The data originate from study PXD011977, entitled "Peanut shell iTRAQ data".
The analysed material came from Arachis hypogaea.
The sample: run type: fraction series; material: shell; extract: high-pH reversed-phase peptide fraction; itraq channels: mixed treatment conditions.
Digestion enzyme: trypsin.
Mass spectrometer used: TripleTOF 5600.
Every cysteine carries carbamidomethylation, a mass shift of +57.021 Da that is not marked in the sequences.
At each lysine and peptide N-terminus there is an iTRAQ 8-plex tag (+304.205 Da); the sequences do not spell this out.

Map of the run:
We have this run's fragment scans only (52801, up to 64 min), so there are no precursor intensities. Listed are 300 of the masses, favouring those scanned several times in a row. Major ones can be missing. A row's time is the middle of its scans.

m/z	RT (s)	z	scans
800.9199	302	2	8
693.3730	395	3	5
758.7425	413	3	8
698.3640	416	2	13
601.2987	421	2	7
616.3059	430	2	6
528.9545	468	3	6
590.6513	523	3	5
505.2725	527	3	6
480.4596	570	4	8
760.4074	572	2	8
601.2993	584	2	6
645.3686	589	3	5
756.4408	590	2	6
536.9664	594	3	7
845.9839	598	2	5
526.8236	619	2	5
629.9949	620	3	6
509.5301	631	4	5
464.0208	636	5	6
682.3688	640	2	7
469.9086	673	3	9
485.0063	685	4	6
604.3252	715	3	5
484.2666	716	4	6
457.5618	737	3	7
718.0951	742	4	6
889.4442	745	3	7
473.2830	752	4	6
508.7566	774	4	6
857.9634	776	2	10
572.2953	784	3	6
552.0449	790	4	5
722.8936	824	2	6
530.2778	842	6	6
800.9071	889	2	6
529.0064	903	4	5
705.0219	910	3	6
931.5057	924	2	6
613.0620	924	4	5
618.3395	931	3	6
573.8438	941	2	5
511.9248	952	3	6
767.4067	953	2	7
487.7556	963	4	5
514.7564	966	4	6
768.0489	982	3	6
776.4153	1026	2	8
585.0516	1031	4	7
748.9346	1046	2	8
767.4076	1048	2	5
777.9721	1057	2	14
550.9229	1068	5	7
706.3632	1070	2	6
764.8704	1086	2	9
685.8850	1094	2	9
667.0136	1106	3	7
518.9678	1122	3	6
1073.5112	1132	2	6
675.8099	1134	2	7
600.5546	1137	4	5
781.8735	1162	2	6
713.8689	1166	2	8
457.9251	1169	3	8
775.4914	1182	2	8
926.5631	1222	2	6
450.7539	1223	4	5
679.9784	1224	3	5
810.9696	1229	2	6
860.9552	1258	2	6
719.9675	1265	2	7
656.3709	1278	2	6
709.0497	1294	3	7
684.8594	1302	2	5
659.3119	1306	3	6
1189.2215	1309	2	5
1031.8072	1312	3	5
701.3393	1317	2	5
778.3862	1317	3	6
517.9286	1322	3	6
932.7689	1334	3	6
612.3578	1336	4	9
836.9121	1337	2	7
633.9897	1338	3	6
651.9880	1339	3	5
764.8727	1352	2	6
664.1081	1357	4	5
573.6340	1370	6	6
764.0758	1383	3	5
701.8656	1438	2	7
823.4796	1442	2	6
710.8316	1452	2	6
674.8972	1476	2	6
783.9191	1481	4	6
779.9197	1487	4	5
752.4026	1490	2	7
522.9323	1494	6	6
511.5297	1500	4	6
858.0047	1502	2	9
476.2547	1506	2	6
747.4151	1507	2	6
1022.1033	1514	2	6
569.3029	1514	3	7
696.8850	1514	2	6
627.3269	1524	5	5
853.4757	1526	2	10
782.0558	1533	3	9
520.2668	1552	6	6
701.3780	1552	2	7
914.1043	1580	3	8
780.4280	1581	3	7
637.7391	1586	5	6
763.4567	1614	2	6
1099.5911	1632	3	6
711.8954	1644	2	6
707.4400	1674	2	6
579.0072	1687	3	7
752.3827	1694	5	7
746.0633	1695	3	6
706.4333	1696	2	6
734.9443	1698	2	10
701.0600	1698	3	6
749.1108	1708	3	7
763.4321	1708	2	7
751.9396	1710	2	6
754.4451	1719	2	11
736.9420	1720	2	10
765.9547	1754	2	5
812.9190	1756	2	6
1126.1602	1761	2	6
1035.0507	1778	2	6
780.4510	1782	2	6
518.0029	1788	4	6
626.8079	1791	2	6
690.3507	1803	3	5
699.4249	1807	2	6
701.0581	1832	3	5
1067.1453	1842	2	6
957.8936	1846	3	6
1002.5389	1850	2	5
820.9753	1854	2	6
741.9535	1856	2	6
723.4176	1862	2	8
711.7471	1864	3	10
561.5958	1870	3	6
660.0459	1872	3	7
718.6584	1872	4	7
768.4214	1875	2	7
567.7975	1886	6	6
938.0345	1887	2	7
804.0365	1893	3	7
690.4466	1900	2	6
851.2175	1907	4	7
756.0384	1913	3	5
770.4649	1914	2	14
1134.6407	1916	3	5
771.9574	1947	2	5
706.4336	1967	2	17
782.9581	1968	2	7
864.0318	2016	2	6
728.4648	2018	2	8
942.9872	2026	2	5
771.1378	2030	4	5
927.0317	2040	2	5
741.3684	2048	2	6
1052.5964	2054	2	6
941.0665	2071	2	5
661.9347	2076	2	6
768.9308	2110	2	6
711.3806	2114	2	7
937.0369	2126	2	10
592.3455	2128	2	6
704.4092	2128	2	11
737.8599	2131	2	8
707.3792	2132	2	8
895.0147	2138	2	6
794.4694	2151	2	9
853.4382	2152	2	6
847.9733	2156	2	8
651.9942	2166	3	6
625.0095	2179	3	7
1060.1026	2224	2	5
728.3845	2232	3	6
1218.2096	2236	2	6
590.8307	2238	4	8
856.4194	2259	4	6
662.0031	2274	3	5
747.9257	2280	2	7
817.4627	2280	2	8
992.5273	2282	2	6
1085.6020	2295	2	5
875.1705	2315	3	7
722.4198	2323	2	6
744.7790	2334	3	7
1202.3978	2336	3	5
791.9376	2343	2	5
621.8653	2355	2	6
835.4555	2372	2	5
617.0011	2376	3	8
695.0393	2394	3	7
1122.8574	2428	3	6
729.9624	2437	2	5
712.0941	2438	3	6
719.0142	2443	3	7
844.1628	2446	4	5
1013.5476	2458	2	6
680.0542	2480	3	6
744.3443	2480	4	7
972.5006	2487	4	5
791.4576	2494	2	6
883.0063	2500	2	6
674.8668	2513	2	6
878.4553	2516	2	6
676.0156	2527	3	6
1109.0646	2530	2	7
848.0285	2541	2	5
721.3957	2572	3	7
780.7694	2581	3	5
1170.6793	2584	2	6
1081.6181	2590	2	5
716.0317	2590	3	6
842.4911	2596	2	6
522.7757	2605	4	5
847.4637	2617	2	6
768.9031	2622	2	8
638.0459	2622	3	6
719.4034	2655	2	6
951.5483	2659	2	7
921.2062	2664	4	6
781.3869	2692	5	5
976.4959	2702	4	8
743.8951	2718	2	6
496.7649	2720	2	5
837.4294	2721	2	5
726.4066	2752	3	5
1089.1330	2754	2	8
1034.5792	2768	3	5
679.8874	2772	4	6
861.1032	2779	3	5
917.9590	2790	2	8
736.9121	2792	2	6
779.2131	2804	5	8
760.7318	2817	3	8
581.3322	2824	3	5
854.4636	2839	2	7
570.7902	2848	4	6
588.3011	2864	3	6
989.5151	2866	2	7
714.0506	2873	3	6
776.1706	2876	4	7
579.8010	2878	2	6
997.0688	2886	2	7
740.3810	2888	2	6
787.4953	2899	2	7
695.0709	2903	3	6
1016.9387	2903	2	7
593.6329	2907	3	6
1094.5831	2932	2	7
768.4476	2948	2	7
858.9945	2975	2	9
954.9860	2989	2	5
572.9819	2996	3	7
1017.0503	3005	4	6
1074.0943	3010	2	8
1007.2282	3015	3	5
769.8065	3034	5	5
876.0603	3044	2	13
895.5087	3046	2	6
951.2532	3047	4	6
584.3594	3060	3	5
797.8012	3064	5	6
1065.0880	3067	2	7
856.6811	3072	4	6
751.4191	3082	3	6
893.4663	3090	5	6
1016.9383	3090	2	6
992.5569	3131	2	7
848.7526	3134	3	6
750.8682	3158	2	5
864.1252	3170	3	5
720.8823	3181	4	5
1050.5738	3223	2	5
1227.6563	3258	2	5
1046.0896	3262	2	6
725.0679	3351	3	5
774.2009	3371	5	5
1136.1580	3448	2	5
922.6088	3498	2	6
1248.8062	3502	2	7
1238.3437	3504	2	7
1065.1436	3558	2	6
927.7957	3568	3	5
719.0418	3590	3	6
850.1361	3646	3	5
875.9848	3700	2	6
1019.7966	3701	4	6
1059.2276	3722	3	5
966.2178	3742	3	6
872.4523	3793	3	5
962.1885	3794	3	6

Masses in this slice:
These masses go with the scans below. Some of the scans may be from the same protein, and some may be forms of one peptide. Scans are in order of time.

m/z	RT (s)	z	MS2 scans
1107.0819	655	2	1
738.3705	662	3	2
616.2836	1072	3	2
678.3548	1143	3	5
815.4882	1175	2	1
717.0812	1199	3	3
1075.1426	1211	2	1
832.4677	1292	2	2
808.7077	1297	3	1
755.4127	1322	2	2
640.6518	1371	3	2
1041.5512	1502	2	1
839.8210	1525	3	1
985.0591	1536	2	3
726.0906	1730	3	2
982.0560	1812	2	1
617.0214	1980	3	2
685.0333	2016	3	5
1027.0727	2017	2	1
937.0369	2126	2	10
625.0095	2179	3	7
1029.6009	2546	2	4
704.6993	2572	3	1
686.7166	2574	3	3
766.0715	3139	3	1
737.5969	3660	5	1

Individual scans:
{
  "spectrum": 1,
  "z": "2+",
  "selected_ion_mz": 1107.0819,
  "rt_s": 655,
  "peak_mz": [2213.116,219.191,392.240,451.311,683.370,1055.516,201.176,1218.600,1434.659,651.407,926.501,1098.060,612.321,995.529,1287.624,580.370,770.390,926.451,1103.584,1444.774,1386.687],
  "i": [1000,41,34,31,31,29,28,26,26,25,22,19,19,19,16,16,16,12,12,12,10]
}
Best match: SYGASGVEYSEQAEK (very high)
Peak assignments:
392.240,b1
451.311,y1
580.370,y2
612.321,b3
651.407,y3
683.370,b4
770.390,b5
926.501,b7
995.529,y6
1055.516,b8
1098.060,p-H2O++
1218.600,b9
1287.624,y8
1386.687,y9
1434.659,b11

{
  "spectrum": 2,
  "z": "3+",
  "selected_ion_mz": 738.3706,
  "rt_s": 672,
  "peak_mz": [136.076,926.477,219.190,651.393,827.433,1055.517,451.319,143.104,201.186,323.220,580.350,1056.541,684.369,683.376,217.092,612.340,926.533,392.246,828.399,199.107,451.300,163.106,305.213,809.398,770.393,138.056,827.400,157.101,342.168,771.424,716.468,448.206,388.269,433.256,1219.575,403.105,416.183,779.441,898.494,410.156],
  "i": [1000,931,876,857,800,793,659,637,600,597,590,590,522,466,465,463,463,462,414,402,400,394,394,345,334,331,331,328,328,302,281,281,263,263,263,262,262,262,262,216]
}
Same neutral mass as scan 1, in a different charge state and at about the same time. Shared peaks include that scan's b1, b4, b5, b8, y1 and y3.
Best match: SYGASGVEYSEQAEK (very high)
Peak assignments:
136.076,Y immonium
305.213,whole tag
392.246,b1
451.319,y1
580.350,y2
612.340,b3
651.393,y3
683.376,b4
770.393,b5
779.441,y4
809.398,b6-H2O
827.433,b6
926.477,b7
1055.517,b8

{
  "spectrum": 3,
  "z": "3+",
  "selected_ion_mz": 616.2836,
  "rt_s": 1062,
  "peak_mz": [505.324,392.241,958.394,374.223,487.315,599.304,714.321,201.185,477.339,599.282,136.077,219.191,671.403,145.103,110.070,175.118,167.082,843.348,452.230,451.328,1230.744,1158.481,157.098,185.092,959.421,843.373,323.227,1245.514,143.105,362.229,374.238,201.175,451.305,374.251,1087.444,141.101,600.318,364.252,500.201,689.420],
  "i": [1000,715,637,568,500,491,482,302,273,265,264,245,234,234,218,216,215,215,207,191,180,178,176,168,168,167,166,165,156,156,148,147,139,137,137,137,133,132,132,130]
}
Best match: SIPSAEDEDFNYR (very high)
Peak assignments:
136.077,Y immonium
175.118,y1
364.252,a1
392.241,b1
452.230,y3
477.339,a2
487.315,b2-H2O
500.201,int. PSAED
505.324,b2
599.304,y4
671.403,b4-H2O
689.420,b4
714.321,y5
843.373,y6
958.394,y7
1087.444,y8
1158.481,y9
1245.514,y10

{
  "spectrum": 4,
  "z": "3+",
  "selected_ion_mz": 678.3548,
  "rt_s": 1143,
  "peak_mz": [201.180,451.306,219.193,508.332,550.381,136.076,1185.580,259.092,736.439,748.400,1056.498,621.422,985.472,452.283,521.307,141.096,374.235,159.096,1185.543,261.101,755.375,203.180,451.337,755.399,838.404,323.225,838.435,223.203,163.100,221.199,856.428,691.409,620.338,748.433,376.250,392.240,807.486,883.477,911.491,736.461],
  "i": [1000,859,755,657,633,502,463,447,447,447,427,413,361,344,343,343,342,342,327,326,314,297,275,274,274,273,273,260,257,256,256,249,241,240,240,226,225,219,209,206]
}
Best match: FSTDTEAELNAVK (very high)
Peak assignments:
451.306,y1
452.283,b1
521.307,b2-H2O
550.381,y2
621.422,y3
755.399,b4
838.435,b5-H2O
856.428,b5
985.472,b6
1056.498,b7
1185.543,b8

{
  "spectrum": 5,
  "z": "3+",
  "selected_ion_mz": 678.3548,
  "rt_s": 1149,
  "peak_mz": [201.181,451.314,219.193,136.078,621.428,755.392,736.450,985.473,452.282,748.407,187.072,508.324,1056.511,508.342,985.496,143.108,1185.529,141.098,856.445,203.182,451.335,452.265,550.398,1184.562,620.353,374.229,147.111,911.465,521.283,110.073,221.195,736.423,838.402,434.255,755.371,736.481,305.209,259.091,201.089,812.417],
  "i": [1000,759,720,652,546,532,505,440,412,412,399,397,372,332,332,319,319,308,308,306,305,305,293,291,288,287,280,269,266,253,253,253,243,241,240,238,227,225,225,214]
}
Same precursor as scan 4 and at about the same time. Shared peaks include that scan's b1, b4, b5, b6, b7, y1 and y3.
Best match: FSTDTEAELNAVK (very high)
Peak assignments:
451.314,y1
452.282,b1
621.428,y3
755.392,b4
856.445,b5
985.473,b6
1056.511,b7

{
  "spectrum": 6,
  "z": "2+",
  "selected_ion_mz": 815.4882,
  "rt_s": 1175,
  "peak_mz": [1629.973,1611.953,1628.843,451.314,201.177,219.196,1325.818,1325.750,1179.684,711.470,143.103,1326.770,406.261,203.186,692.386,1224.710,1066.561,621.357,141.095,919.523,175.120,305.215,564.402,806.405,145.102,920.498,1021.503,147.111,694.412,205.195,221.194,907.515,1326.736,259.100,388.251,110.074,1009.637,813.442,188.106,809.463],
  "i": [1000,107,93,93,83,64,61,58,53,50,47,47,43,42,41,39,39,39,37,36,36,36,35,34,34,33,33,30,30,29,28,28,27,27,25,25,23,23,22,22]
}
Best match: TSGAANIFIK (very high)
Peak assignments:
305.215,whole tag
406.261,b1
451.314,y1
564.402,y2
621.357,b4
692.386,b5
711.470,y3
919.523,b7
1009.637,y6
1179.684,b9
1224.710,y9
1629.973,p

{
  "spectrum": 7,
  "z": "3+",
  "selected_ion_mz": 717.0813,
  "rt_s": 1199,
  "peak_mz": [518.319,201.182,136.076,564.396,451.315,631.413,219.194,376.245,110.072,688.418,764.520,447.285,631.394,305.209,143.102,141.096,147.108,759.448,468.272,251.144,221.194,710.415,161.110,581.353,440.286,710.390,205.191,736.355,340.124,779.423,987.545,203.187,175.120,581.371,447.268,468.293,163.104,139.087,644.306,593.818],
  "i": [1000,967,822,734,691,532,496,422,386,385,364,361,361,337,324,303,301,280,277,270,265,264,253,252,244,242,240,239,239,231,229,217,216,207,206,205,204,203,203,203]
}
Best match: AAAIGANNQAAQSILK (very high)
Peak assignments:
305.209,whole tag
376.245,b1
447.285,b2
451.315,y1
518.319,b3
564.396,y2
631.413,b4
688.418,b5
759.448,b6
764.520,y4
987.545,b8

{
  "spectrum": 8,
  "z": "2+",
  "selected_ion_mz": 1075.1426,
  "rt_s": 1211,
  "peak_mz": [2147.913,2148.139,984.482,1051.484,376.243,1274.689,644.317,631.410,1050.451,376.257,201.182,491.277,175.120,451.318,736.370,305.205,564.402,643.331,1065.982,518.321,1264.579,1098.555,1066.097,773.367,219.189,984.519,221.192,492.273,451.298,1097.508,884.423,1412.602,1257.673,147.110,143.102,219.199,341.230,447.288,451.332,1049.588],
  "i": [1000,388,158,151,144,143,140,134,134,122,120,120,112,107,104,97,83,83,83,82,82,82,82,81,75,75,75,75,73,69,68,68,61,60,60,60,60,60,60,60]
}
Same neutral mass as scan 7, in a different charge state and at about the same time. Shared peaks include scan 7's b1, b2, b3, b4, y1 and y2.
Best match: AAAIGANNQAAQSILK (high)
Peak assignments:
376.243,b1
447.288,b2
451.318,y1
518.321,b3
564.402,y2
631.410,b4
1257.673,b11

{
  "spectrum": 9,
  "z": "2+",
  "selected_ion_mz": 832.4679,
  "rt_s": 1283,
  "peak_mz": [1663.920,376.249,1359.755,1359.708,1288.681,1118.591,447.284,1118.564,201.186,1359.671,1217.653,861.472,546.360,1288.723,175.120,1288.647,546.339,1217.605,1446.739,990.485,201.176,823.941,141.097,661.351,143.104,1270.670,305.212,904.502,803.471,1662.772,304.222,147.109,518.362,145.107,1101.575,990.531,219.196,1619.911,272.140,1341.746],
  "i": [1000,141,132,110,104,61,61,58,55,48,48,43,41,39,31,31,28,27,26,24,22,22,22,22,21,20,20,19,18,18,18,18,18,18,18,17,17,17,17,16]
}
Best match: AAVQETVSATLNR (very high)
Peak assignments:
175.120,y1
272.140,y2-NH3
305.212,whole tag
376.249,b1
447.284,b2
518.362,a3
546.360,b3
661.351,y6
803.471,b5
823.941,p-NH3++
861.472,y8
904.502,b6
990.531,y9
1101.575,y10-NH3
1118.591,y10
1217.653,y11
1270.670,y12-H2O
1288.681,y12
1663.920,p

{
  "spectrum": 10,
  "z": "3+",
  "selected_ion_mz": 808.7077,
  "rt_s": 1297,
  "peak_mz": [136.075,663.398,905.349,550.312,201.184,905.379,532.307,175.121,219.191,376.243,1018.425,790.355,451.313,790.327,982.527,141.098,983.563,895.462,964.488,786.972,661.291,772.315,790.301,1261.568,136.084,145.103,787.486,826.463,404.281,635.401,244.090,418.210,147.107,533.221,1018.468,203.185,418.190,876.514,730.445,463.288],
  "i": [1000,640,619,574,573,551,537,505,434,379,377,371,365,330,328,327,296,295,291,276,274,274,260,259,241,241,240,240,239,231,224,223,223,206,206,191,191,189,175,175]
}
Best match: ASSLYSSYNEIDEQDNER (very high)
Peak assignments:
136.075,Y immonium
175.121,y1
244.090,int. NE
376.243,b1
418.210,y3
463.288,b2
532.307,b3-H2O
533.221,y4
550.312,b3
635.401,a4
661.291,y5
663.398,b4
772.315,y6-H2O
790.327,y6
826.463,b5
905.349,y7
982.527,b7-H2O
1018.425,y8

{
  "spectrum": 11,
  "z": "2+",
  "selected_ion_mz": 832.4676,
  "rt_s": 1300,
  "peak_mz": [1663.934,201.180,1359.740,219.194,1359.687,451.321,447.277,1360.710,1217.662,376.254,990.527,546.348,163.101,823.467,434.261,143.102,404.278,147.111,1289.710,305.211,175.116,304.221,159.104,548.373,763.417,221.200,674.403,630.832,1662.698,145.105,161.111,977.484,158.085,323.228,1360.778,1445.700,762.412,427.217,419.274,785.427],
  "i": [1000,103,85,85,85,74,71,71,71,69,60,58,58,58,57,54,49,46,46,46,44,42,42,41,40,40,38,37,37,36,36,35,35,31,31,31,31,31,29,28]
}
The same precursor as scan 9 and at about the same time. Recurring here: that scan's b1, b3, y1, y9 and y11.
Best match: AAVQETVSATLNR (high)
Peak assignments:
175.116,y1
305.211,whole tag
376.254,b1
546.348,b3
674.403,b4
823.467,p-H2O++
990.527,y9
1217.662,y11

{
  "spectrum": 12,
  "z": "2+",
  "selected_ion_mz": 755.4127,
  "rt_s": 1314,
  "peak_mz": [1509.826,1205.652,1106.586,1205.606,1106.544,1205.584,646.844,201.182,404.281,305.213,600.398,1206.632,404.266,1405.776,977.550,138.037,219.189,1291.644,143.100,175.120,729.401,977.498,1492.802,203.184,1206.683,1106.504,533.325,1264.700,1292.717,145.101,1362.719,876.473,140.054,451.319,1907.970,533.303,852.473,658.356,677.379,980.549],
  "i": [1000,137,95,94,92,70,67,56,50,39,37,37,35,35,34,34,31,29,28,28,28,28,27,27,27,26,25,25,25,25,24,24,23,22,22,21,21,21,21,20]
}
Best match: VETFAQLQNR (high)
Peak assignments:
175.120,y1
305.213,whole tag
404.281,b1
533.325,b2
658.356,y5
729.401,y6
852.473,b5
876.473,y7
977.498,y8
980.549,b6
1106.544,y9
1509.826,p

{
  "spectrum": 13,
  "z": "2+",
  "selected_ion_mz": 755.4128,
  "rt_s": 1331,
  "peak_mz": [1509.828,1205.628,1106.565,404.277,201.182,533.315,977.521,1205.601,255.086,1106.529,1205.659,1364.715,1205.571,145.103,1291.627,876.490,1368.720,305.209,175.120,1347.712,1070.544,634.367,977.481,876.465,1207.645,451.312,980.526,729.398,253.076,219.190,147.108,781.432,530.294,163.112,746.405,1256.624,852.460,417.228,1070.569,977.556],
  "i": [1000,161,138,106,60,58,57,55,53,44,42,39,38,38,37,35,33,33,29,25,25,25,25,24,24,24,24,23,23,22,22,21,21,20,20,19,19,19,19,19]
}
Same precursor as scan 12 and at about the same time. Recurring here: that scan's b1, b2, b5, b6, y1, y6, y7 and y9.
Best match: VETFAQLQNR (very high)
Peak assignments:
175.120,y1
305.209,whole tag
404.277,b1
417.228,y3
530.294,y4
533.315,b2
634.367,b3
729.398,y6
746.405,p-H2O++
781.432,b4
852.460,b5
876.465,y7
977.521,y8
980.526,b6
1106.565,y9
1509.828,p

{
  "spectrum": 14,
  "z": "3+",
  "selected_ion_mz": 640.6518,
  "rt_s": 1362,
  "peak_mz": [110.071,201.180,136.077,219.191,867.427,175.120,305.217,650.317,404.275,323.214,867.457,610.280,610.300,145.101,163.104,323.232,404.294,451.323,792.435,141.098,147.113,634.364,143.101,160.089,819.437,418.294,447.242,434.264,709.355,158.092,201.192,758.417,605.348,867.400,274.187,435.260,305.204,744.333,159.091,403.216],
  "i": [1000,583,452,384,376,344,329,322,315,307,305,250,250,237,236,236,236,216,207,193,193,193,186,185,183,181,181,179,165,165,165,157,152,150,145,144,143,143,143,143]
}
Best match: VGSGFDVSSAVYGSQR (high)
Peak assignments:
136.077,Y immonium
158.092,y1-NH3
175.120,y1
404.275,b1
605.348,b4
610.300,y5
709.355,y6
867.427,y8
867.457,b6

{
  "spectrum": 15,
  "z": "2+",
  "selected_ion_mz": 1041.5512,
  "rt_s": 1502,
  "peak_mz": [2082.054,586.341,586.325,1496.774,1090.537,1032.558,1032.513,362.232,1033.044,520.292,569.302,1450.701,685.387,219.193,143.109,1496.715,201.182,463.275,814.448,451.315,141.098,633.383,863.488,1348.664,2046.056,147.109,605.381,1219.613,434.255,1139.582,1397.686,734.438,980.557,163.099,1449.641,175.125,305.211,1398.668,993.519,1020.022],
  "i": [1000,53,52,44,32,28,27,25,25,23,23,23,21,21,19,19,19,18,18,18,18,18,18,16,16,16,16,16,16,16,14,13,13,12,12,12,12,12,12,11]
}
Best match: GTGLTEEFEEVPVQSR (very high)
Peak assignments:
305.211,whole tag
362.232,b1
463.275,b2
520.292,b3
569.302,y5-NH3
586.325,y5
633.383,b4
685.387,y6
734.438,b5
814.448,y7
863.488,b6
1032.513,p-H2O++
1090.537,y9
1139.582,b8
1219.613,y10
1348.664,y11
1397.686,b10
1496.715,b11
2082.054,p

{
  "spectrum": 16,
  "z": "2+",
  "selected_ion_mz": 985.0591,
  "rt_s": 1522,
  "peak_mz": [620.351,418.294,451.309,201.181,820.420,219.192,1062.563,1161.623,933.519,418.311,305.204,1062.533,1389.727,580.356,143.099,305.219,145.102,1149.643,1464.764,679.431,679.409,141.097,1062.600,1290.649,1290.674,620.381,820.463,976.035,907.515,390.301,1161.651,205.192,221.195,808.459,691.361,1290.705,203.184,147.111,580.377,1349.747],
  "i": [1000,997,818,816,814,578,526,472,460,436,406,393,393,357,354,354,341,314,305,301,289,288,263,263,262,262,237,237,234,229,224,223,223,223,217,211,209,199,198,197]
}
Best match: ISDAELEVEVEK (very high)
Peak assignments:
390.301,a1
418.294,b1
451.309,y1
580.356,y2
620.351,b3
679.431,y3
808.459,y4
820.420,b5
933.519,b6
976.035,p-H2O++
1062.563,b7
1149.643,y7
1161.623,b8
1290.674,b9
1349.747,y9
1389.727,b10
1464.764,y10

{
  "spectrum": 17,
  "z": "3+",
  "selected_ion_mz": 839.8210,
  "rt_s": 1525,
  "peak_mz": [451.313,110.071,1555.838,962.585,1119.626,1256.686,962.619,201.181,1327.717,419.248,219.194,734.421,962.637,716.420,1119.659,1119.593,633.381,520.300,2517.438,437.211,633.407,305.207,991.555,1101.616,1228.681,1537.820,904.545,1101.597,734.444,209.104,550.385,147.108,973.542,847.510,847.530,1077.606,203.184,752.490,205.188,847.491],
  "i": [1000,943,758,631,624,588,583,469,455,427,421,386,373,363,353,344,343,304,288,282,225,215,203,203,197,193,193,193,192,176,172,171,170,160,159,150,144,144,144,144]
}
Best match: NTLTLGSQHALDPLTTVK (very high)
Peak assignments:
110.071,H immonium
209.104,int. HA
419.248,b1
437.211,int. HALD
451.313,y1
520.300,b2
550.385,y2
633.381,b3
716.420,b4-H2O
734.444,b4
752.490,y4
847.510,b5
904.545,b6
962.619,y6
991.555,b7
1101.616,b8-H2O
1119.626,b8
1228.681,a9
1256.686,b9
1327.717,b10
1537.820,b12-H2O
1555.838,b12
2517.438,p

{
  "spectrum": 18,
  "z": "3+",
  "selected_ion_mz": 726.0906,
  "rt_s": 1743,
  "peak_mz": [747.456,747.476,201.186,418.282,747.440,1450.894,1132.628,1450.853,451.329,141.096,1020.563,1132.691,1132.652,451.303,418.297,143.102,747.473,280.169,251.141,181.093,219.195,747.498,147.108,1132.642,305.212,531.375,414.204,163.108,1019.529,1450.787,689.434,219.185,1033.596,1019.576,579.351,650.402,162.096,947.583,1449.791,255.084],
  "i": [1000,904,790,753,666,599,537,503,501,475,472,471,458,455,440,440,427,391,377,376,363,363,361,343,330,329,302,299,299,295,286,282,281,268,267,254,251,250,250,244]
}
Best match: ILSAESNLPTVPAAGK (high)
Peak assignments:
305.212,whole tag
418.297,b1
531.375,b2
650.402,y4
747.473,y5
947.583,y7
1019.576,b7
1132.652,b8

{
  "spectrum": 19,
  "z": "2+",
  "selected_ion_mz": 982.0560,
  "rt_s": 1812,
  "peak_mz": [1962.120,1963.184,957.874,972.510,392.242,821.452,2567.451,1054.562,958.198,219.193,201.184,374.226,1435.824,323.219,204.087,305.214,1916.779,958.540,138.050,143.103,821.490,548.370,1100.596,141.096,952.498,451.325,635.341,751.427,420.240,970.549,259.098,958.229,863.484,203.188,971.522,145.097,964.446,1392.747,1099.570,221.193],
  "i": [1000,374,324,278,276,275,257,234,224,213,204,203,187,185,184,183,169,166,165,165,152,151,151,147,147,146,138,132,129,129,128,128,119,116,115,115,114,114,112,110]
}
Best match: SPYVIFMPEGSK (high)
Peak assignments:
305.214,whole tag
392.242,b1
451.325,y1
751.427,b4
821.452,y5
952.498,y6
1099.570,y7

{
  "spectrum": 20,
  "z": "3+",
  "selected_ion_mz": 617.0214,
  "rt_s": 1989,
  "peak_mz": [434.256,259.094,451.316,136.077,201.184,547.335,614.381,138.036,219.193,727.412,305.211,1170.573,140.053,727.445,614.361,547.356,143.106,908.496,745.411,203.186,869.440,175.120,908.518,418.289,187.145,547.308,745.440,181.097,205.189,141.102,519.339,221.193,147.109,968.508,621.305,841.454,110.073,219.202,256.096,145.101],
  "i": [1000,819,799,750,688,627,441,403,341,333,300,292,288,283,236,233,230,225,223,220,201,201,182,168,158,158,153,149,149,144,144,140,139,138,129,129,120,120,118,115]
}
Best match: EIPTYITLYK (very high)
Peak assignments:
136.077,Y immonium
305.211,whole tag
434.256,b1
451.316,y1
519.339,a2
547.335,b2
614.381,y2
745.440,b4
908.496,b5

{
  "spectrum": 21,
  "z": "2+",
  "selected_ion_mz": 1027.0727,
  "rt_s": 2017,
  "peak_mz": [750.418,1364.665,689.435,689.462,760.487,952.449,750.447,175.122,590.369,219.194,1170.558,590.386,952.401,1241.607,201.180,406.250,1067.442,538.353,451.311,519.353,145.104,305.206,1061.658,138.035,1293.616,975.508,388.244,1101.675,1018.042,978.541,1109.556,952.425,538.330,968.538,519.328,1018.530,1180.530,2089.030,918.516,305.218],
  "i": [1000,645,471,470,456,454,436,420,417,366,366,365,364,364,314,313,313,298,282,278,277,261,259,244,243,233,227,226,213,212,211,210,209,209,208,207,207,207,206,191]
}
Best match: TLAVALIDSSSSNVTDR (very high)
Peak assignments:
175.122,y1
519.353,b2
590.386,b3
689.462,b4
760.487,b5
952.425,y9
1018.042,p-H2O++
1018.530,p-NH3++
1067.442,y10
1101.675,b8
1180.530,y11
1293.616,y12
1364.665,y13

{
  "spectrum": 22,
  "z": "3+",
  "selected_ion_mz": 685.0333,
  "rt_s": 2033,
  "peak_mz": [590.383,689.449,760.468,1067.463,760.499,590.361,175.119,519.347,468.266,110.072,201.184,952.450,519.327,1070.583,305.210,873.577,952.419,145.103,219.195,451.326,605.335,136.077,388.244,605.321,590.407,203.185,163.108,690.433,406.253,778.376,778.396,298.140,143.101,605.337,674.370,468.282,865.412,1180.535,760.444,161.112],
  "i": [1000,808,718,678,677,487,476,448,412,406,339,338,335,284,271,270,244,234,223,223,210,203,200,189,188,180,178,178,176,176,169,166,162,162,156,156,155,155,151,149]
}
The same neutral mass as scan 21, at another charge and at about the same time. Shared peaks include scan 21's b2, b3, b4, b5, y1, y9, y10 and y11.
Best match: TLAVALIDSSSSNVTDR (very high)
Peak assignments:
175.119,y1
406.253,b1
519.347,b2
590.383,b3
689.449,b4
760.499,b5
778.376,y7
865.412,y8
873.577,b6
952.419,y9
1067.463,y10
1180.535,y11

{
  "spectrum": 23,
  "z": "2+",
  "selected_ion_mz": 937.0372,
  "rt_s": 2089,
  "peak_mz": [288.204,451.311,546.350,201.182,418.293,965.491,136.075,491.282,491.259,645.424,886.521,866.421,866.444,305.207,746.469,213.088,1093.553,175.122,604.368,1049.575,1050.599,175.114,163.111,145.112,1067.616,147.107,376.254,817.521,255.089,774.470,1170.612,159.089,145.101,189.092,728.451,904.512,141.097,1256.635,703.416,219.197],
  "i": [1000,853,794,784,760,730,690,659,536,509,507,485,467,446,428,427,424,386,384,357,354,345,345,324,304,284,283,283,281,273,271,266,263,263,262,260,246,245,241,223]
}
Best match: ADLVASLTMTDK (very high)
Peak assignments:
376.254,b1
451.311,y1
491.282,b2
604.368,b3
703.416,b4
746.469,a5
774.470,b5
1170.612,y8

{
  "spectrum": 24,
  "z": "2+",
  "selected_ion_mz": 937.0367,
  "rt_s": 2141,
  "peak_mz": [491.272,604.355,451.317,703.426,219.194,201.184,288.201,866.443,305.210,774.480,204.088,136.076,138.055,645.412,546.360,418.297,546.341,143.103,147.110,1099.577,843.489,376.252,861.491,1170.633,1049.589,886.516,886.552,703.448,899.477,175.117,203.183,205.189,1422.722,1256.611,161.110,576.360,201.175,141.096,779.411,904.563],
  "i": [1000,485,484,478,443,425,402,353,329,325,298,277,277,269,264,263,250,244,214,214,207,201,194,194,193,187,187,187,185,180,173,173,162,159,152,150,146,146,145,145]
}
The same precursor as scan 23. The peaks in common include scan 23's b1, b2, b3, b4, b5, y1 and y8.
Best match: ADLVASLTMTDK (very high)
Peak assignments:
305.210,whole tag
376.252,b1
451.317,y1
491.272,b2
576.360,a3
604.355,b3
703.426,b4
774.480,b5
843.489,b6-H2O
861.491,b6
899.477,y5
1099.577,y7
1170.633,y8
1422.722,b11

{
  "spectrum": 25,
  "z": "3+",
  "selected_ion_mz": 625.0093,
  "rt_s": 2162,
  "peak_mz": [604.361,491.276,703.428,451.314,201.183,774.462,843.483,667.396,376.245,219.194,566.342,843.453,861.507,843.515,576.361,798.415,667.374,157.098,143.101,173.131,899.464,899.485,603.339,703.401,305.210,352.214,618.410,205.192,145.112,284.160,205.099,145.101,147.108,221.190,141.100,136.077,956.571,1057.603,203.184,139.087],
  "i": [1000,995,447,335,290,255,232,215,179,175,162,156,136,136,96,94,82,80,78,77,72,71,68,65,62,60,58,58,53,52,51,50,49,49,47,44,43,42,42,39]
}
The same neutral mass as scan 24, in a different charge state and at about the same time. Shared peaks include that scan's b1, b2, b3, b4, b5, b6, y1 and y5.
Best match: ADLVASLTMTDK (very high)
Peak assignments:
305.210,whole tag
376.245,b1
451.314,y1
491.276,b2
566.342,y2
576.361,a3
604.361,b3
667.396,y3
703.428,b4
774.462,b5
843.483,b6-H2O
861.507,b6
899.485,y5
956.571,b7-H2O
1057.603,b8-H2O

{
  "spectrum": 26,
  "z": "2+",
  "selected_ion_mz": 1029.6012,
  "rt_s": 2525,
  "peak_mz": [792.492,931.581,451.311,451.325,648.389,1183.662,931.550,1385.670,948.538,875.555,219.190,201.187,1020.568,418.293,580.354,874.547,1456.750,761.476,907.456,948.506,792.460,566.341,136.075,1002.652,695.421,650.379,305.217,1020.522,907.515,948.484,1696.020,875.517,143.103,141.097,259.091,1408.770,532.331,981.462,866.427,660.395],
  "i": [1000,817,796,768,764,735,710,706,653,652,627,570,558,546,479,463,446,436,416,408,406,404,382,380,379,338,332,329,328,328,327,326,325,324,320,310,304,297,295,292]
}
Best match: TMLGEALYPLVDK (high)
Peak assignments:
136.075,Y immonium
451.311,y1
566.341,y2
648.389,y3-NH3
650.379,b3
761.476,y4-NH3
875.555,y5
1020.568,b7
1408.770,y10

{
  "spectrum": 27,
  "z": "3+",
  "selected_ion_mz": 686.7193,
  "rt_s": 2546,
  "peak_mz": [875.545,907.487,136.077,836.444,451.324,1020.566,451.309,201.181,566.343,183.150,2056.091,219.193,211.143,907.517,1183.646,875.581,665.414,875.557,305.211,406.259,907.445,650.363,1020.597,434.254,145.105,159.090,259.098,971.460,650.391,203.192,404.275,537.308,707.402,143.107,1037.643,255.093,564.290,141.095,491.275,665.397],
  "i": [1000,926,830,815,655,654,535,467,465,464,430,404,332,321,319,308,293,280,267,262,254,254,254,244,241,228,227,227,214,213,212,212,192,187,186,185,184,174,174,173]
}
Same neutral mass as scan 26, in a different charge state and at about the same time. The peaks in common include that scan's b3, b7, y2 and y5.
Best match: TMLGEALYPLVDK (very high)
Peak assignments:
136.077,Y immonium
183.150,int. PL-CO
211.143,int. PL
305.211,whole tag
406.259,b1
451.324,y1
537.308,b2
566.343,y2
650.391,b3
665.414,y3
707.402,b4
836.444,b5
875.545,y5
907.487,b6
1020.566,b7
1020.597,y6-H2O
1183.646,b8

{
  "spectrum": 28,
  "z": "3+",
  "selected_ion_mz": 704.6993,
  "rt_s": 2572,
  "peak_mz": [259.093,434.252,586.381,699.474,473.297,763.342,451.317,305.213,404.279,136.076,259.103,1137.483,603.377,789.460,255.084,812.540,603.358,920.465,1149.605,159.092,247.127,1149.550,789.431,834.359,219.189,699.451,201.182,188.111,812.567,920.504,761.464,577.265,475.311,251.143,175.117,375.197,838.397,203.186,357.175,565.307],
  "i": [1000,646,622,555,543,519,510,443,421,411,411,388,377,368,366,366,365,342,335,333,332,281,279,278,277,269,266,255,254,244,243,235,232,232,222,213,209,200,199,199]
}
Best match: PAILLYTSDAGESWER (very high)
Peak assignments:
136.076,Y immonium
159.092,W immonium
175.117,y1
473.297,b2
577.265,y4
586.381,b3
699.474,b4
763.342,y6
812.567,b5
834.359,y7
1137.483,y10

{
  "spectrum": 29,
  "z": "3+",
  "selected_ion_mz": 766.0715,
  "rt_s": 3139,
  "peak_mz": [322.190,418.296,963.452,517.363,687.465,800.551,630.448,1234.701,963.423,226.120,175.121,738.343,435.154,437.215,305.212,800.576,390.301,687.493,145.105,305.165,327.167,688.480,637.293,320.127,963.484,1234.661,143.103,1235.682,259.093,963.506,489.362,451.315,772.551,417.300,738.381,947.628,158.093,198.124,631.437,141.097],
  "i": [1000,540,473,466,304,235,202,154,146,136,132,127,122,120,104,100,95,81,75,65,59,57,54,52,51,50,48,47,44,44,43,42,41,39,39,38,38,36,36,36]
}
Best match: IVIGLFGDDVPQTAEN[Deamidated]FR (very high)
Peak assignments:
158.093,y1-NH3
175.121,y1
198.124,int. PQ-CO
226.120,int. PQ
305.165,y2-NH3
305.212,whole tag
320.127,int. FGD
322.190,y2
327.167,int. PQT
390.301,a1
418.296,b1
435.154,int. FGDD
437.215,y3
489.362,a2
517.363,b2
630.448,b3
637.293,y5
687.465,b4
738.343,y6
800.551,b5
947.628,b6
963.452,y8
1234.701,b9

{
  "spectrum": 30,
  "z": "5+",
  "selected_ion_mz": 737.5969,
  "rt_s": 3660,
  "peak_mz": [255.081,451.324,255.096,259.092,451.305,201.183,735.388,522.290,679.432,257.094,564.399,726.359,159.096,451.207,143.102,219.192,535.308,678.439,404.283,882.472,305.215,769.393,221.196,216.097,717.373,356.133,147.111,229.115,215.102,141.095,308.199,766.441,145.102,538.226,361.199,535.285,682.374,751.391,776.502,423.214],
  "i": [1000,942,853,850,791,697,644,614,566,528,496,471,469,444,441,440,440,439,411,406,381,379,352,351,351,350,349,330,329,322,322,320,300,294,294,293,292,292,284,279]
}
Best match: TEFSLPPLM[Oxidation]TLLPGEPGTGGSSTPSMVGAVK isolated at M+1 (very low); or TEFSLPPLMTLLLGEPGTGGSSTPSMVGAVK isolated at M+1 (very low)
The fragments do not clearly separate these candidates.
Peak assignments (top candidate):
451.324,y1
535.308,b2
678.439,y4
682.374,b3
751.391,b4-H2O
769.393,b4
882.472,b5

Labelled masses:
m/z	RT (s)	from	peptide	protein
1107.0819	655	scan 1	SYGASGVEYSEQAEK	Formate--tetrahydrofolate ligase (A0A445BDW2)
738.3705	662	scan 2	SYGASGVEYSEQAEK	Formate--tetrahydrofolate ligase (A0A445BDW2)
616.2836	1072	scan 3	SIPSAEDEDFNYR	Photosynthesis system II assembly factor Ycf48/Hcf136-like domain-containing protein (A0A445A7Z3)
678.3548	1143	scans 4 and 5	FSTDTEAELNAVK	Formate--tetrahydrofolate ligase (A0A445BDW2)
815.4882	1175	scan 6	TSGAANIFIK	Polyadenylate-binding protein (A0A445BS64)
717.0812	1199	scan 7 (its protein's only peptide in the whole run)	AAAIGANNQAAQSILK	a variant or close relative of Proteasome alpha-type subunits domain-containing protein (A0A445AKS9) (rests on one peptide)
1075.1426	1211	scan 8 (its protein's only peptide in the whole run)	AAAIGANNQAAQSILK	a variant or close relative of Proteasome alpha-type subunits domain-containing protein (A0A445AKS9) (rests on one peptide)
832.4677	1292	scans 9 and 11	AAVQETVSATLNR	Photosynthesis system II assembly factor Ycf48/Hcf136-like domain-containing protein (A0A445A7Z3)
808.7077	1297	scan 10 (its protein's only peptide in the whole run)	ASSLYSSYNEIDEQDNER	NADP-dependent malic enzyme (A0A6B9V7T5) (rests on one peptide)
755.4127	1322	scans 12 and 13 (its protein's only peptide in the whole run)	VETFAQLQNR	Large ribosomal subunit protein uL13c (A0A444XEX7) (rests on one peptide)
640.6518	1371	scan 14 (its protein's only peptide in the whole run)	VGSGFDVSSAVYGSQR	phosphomevalonate kinase (A0A445CAU7) (rests on one peptide)
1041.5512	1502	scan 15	GTGLTEEFEEVPVQSR	Photosynthesis system II assembly factor Ycf48/Hcf136-like domain-containing protein (A0A445A7Z3)
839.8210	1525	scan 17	NTLTLGSQHALDPLTTVK	Mitochondrial outer membrane protein porin (A0A445B3G3)
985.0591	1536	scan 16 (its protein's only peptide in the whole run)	ISDAELEVEVEK	accA1 (rests on one peptide)
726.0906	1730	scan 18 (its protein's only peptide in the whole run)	ILSAESNLPTVPAAGK	Serine/threonine-protein phosphatase 6 regulatory subunit (A0A445A9Y5) (rests on one peptide)
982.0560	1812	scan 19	SPYVIFMPEGSK	CTP synthase (A0A445EUK3)
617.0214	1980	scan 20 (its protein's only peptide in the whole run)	EIPTYITLYK	Alpha/beta hydrolase fold-3 domain-containing protein (A0A444Z7K0) (rests on one peptide)
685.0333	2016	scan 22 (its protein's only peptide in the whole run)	TLAVALIDSSSSNVTDR	Protein ROOT HAIR DEFECTIVE 3 homolog (A0A444XDZ6) (rests on one peptide)
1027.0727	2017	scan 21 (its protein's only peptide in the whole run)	TLAVALIDSSSSNVTDR	Protein ROOT HAIR DEFECTIVE 3 homolog (A0A444XDZ6) (rests on one peptide)
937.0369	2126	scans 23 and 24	ADLVASLTMTDK	Mitochondrial outer membrane protein porin (A0A445B3G3)
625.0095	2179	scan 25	ADLVASLTMTDK	Mitochondrial outer membrane protein porin (A0A445B3G3)
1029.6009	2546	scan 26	TMLGEALYPLVDK	Polyadenylate-binding protein (A0A445BS64)
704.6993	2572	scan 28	PAILLYTSDAGESWER	Photosynthesis system II assembly factor Ycf48/Hcf136-like domain-containing protein (A0A445A7Z3)
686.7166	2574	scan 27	TMLGEALYPLVDK	Polyadenylate-binding protein (A0A445BS64)
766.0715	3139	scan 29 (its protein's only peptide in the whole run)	IVIGLFGDDVPQTAEN[Deamidated]FR	peptidylprolyl isomerase (A0A445BDL3) (rests on one peptide)
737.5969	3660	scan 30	TEFSLPPLM[Oxidation]TLLPGEPGTGGSSTPSMVGAVK isolated at M+1 (only a guess)	-

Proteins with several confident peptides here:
- Scans 1, 2, 4 and 5: 2 peptides of Formate--tetrahydrofolate ligase (Ahy_A09g041768, A0A445BDW2). These scans cover residues 460-472 and 534-548 of its 636 residues.
- Scans 3, 9, 11, 15 and 28: 4 peptides of Photosynthesis system II assembly factor Ycf48/Hcf136-like domain-containing protein (Ahy_B03g067815, A0A445A7Z3). These scans cover residues 147-159, 176-191, 234-246 and 329-344 of its 416 residues.
- Scans 6, 26 and 27: 2 peptides of Polyadenylate-binding protein (Ahy_A08g037932, A0A445BS64). These scans cover residues 112-121 and 560-572 of its 640 residues.
- Scans 17, 23, 24 and 25: 2 peptides of Mitochondrial outer membrane protein porin (Ahy_A10g047731, A0A445B3G3). These scans cover residues 167-178 and 211-228 of its 276 residues.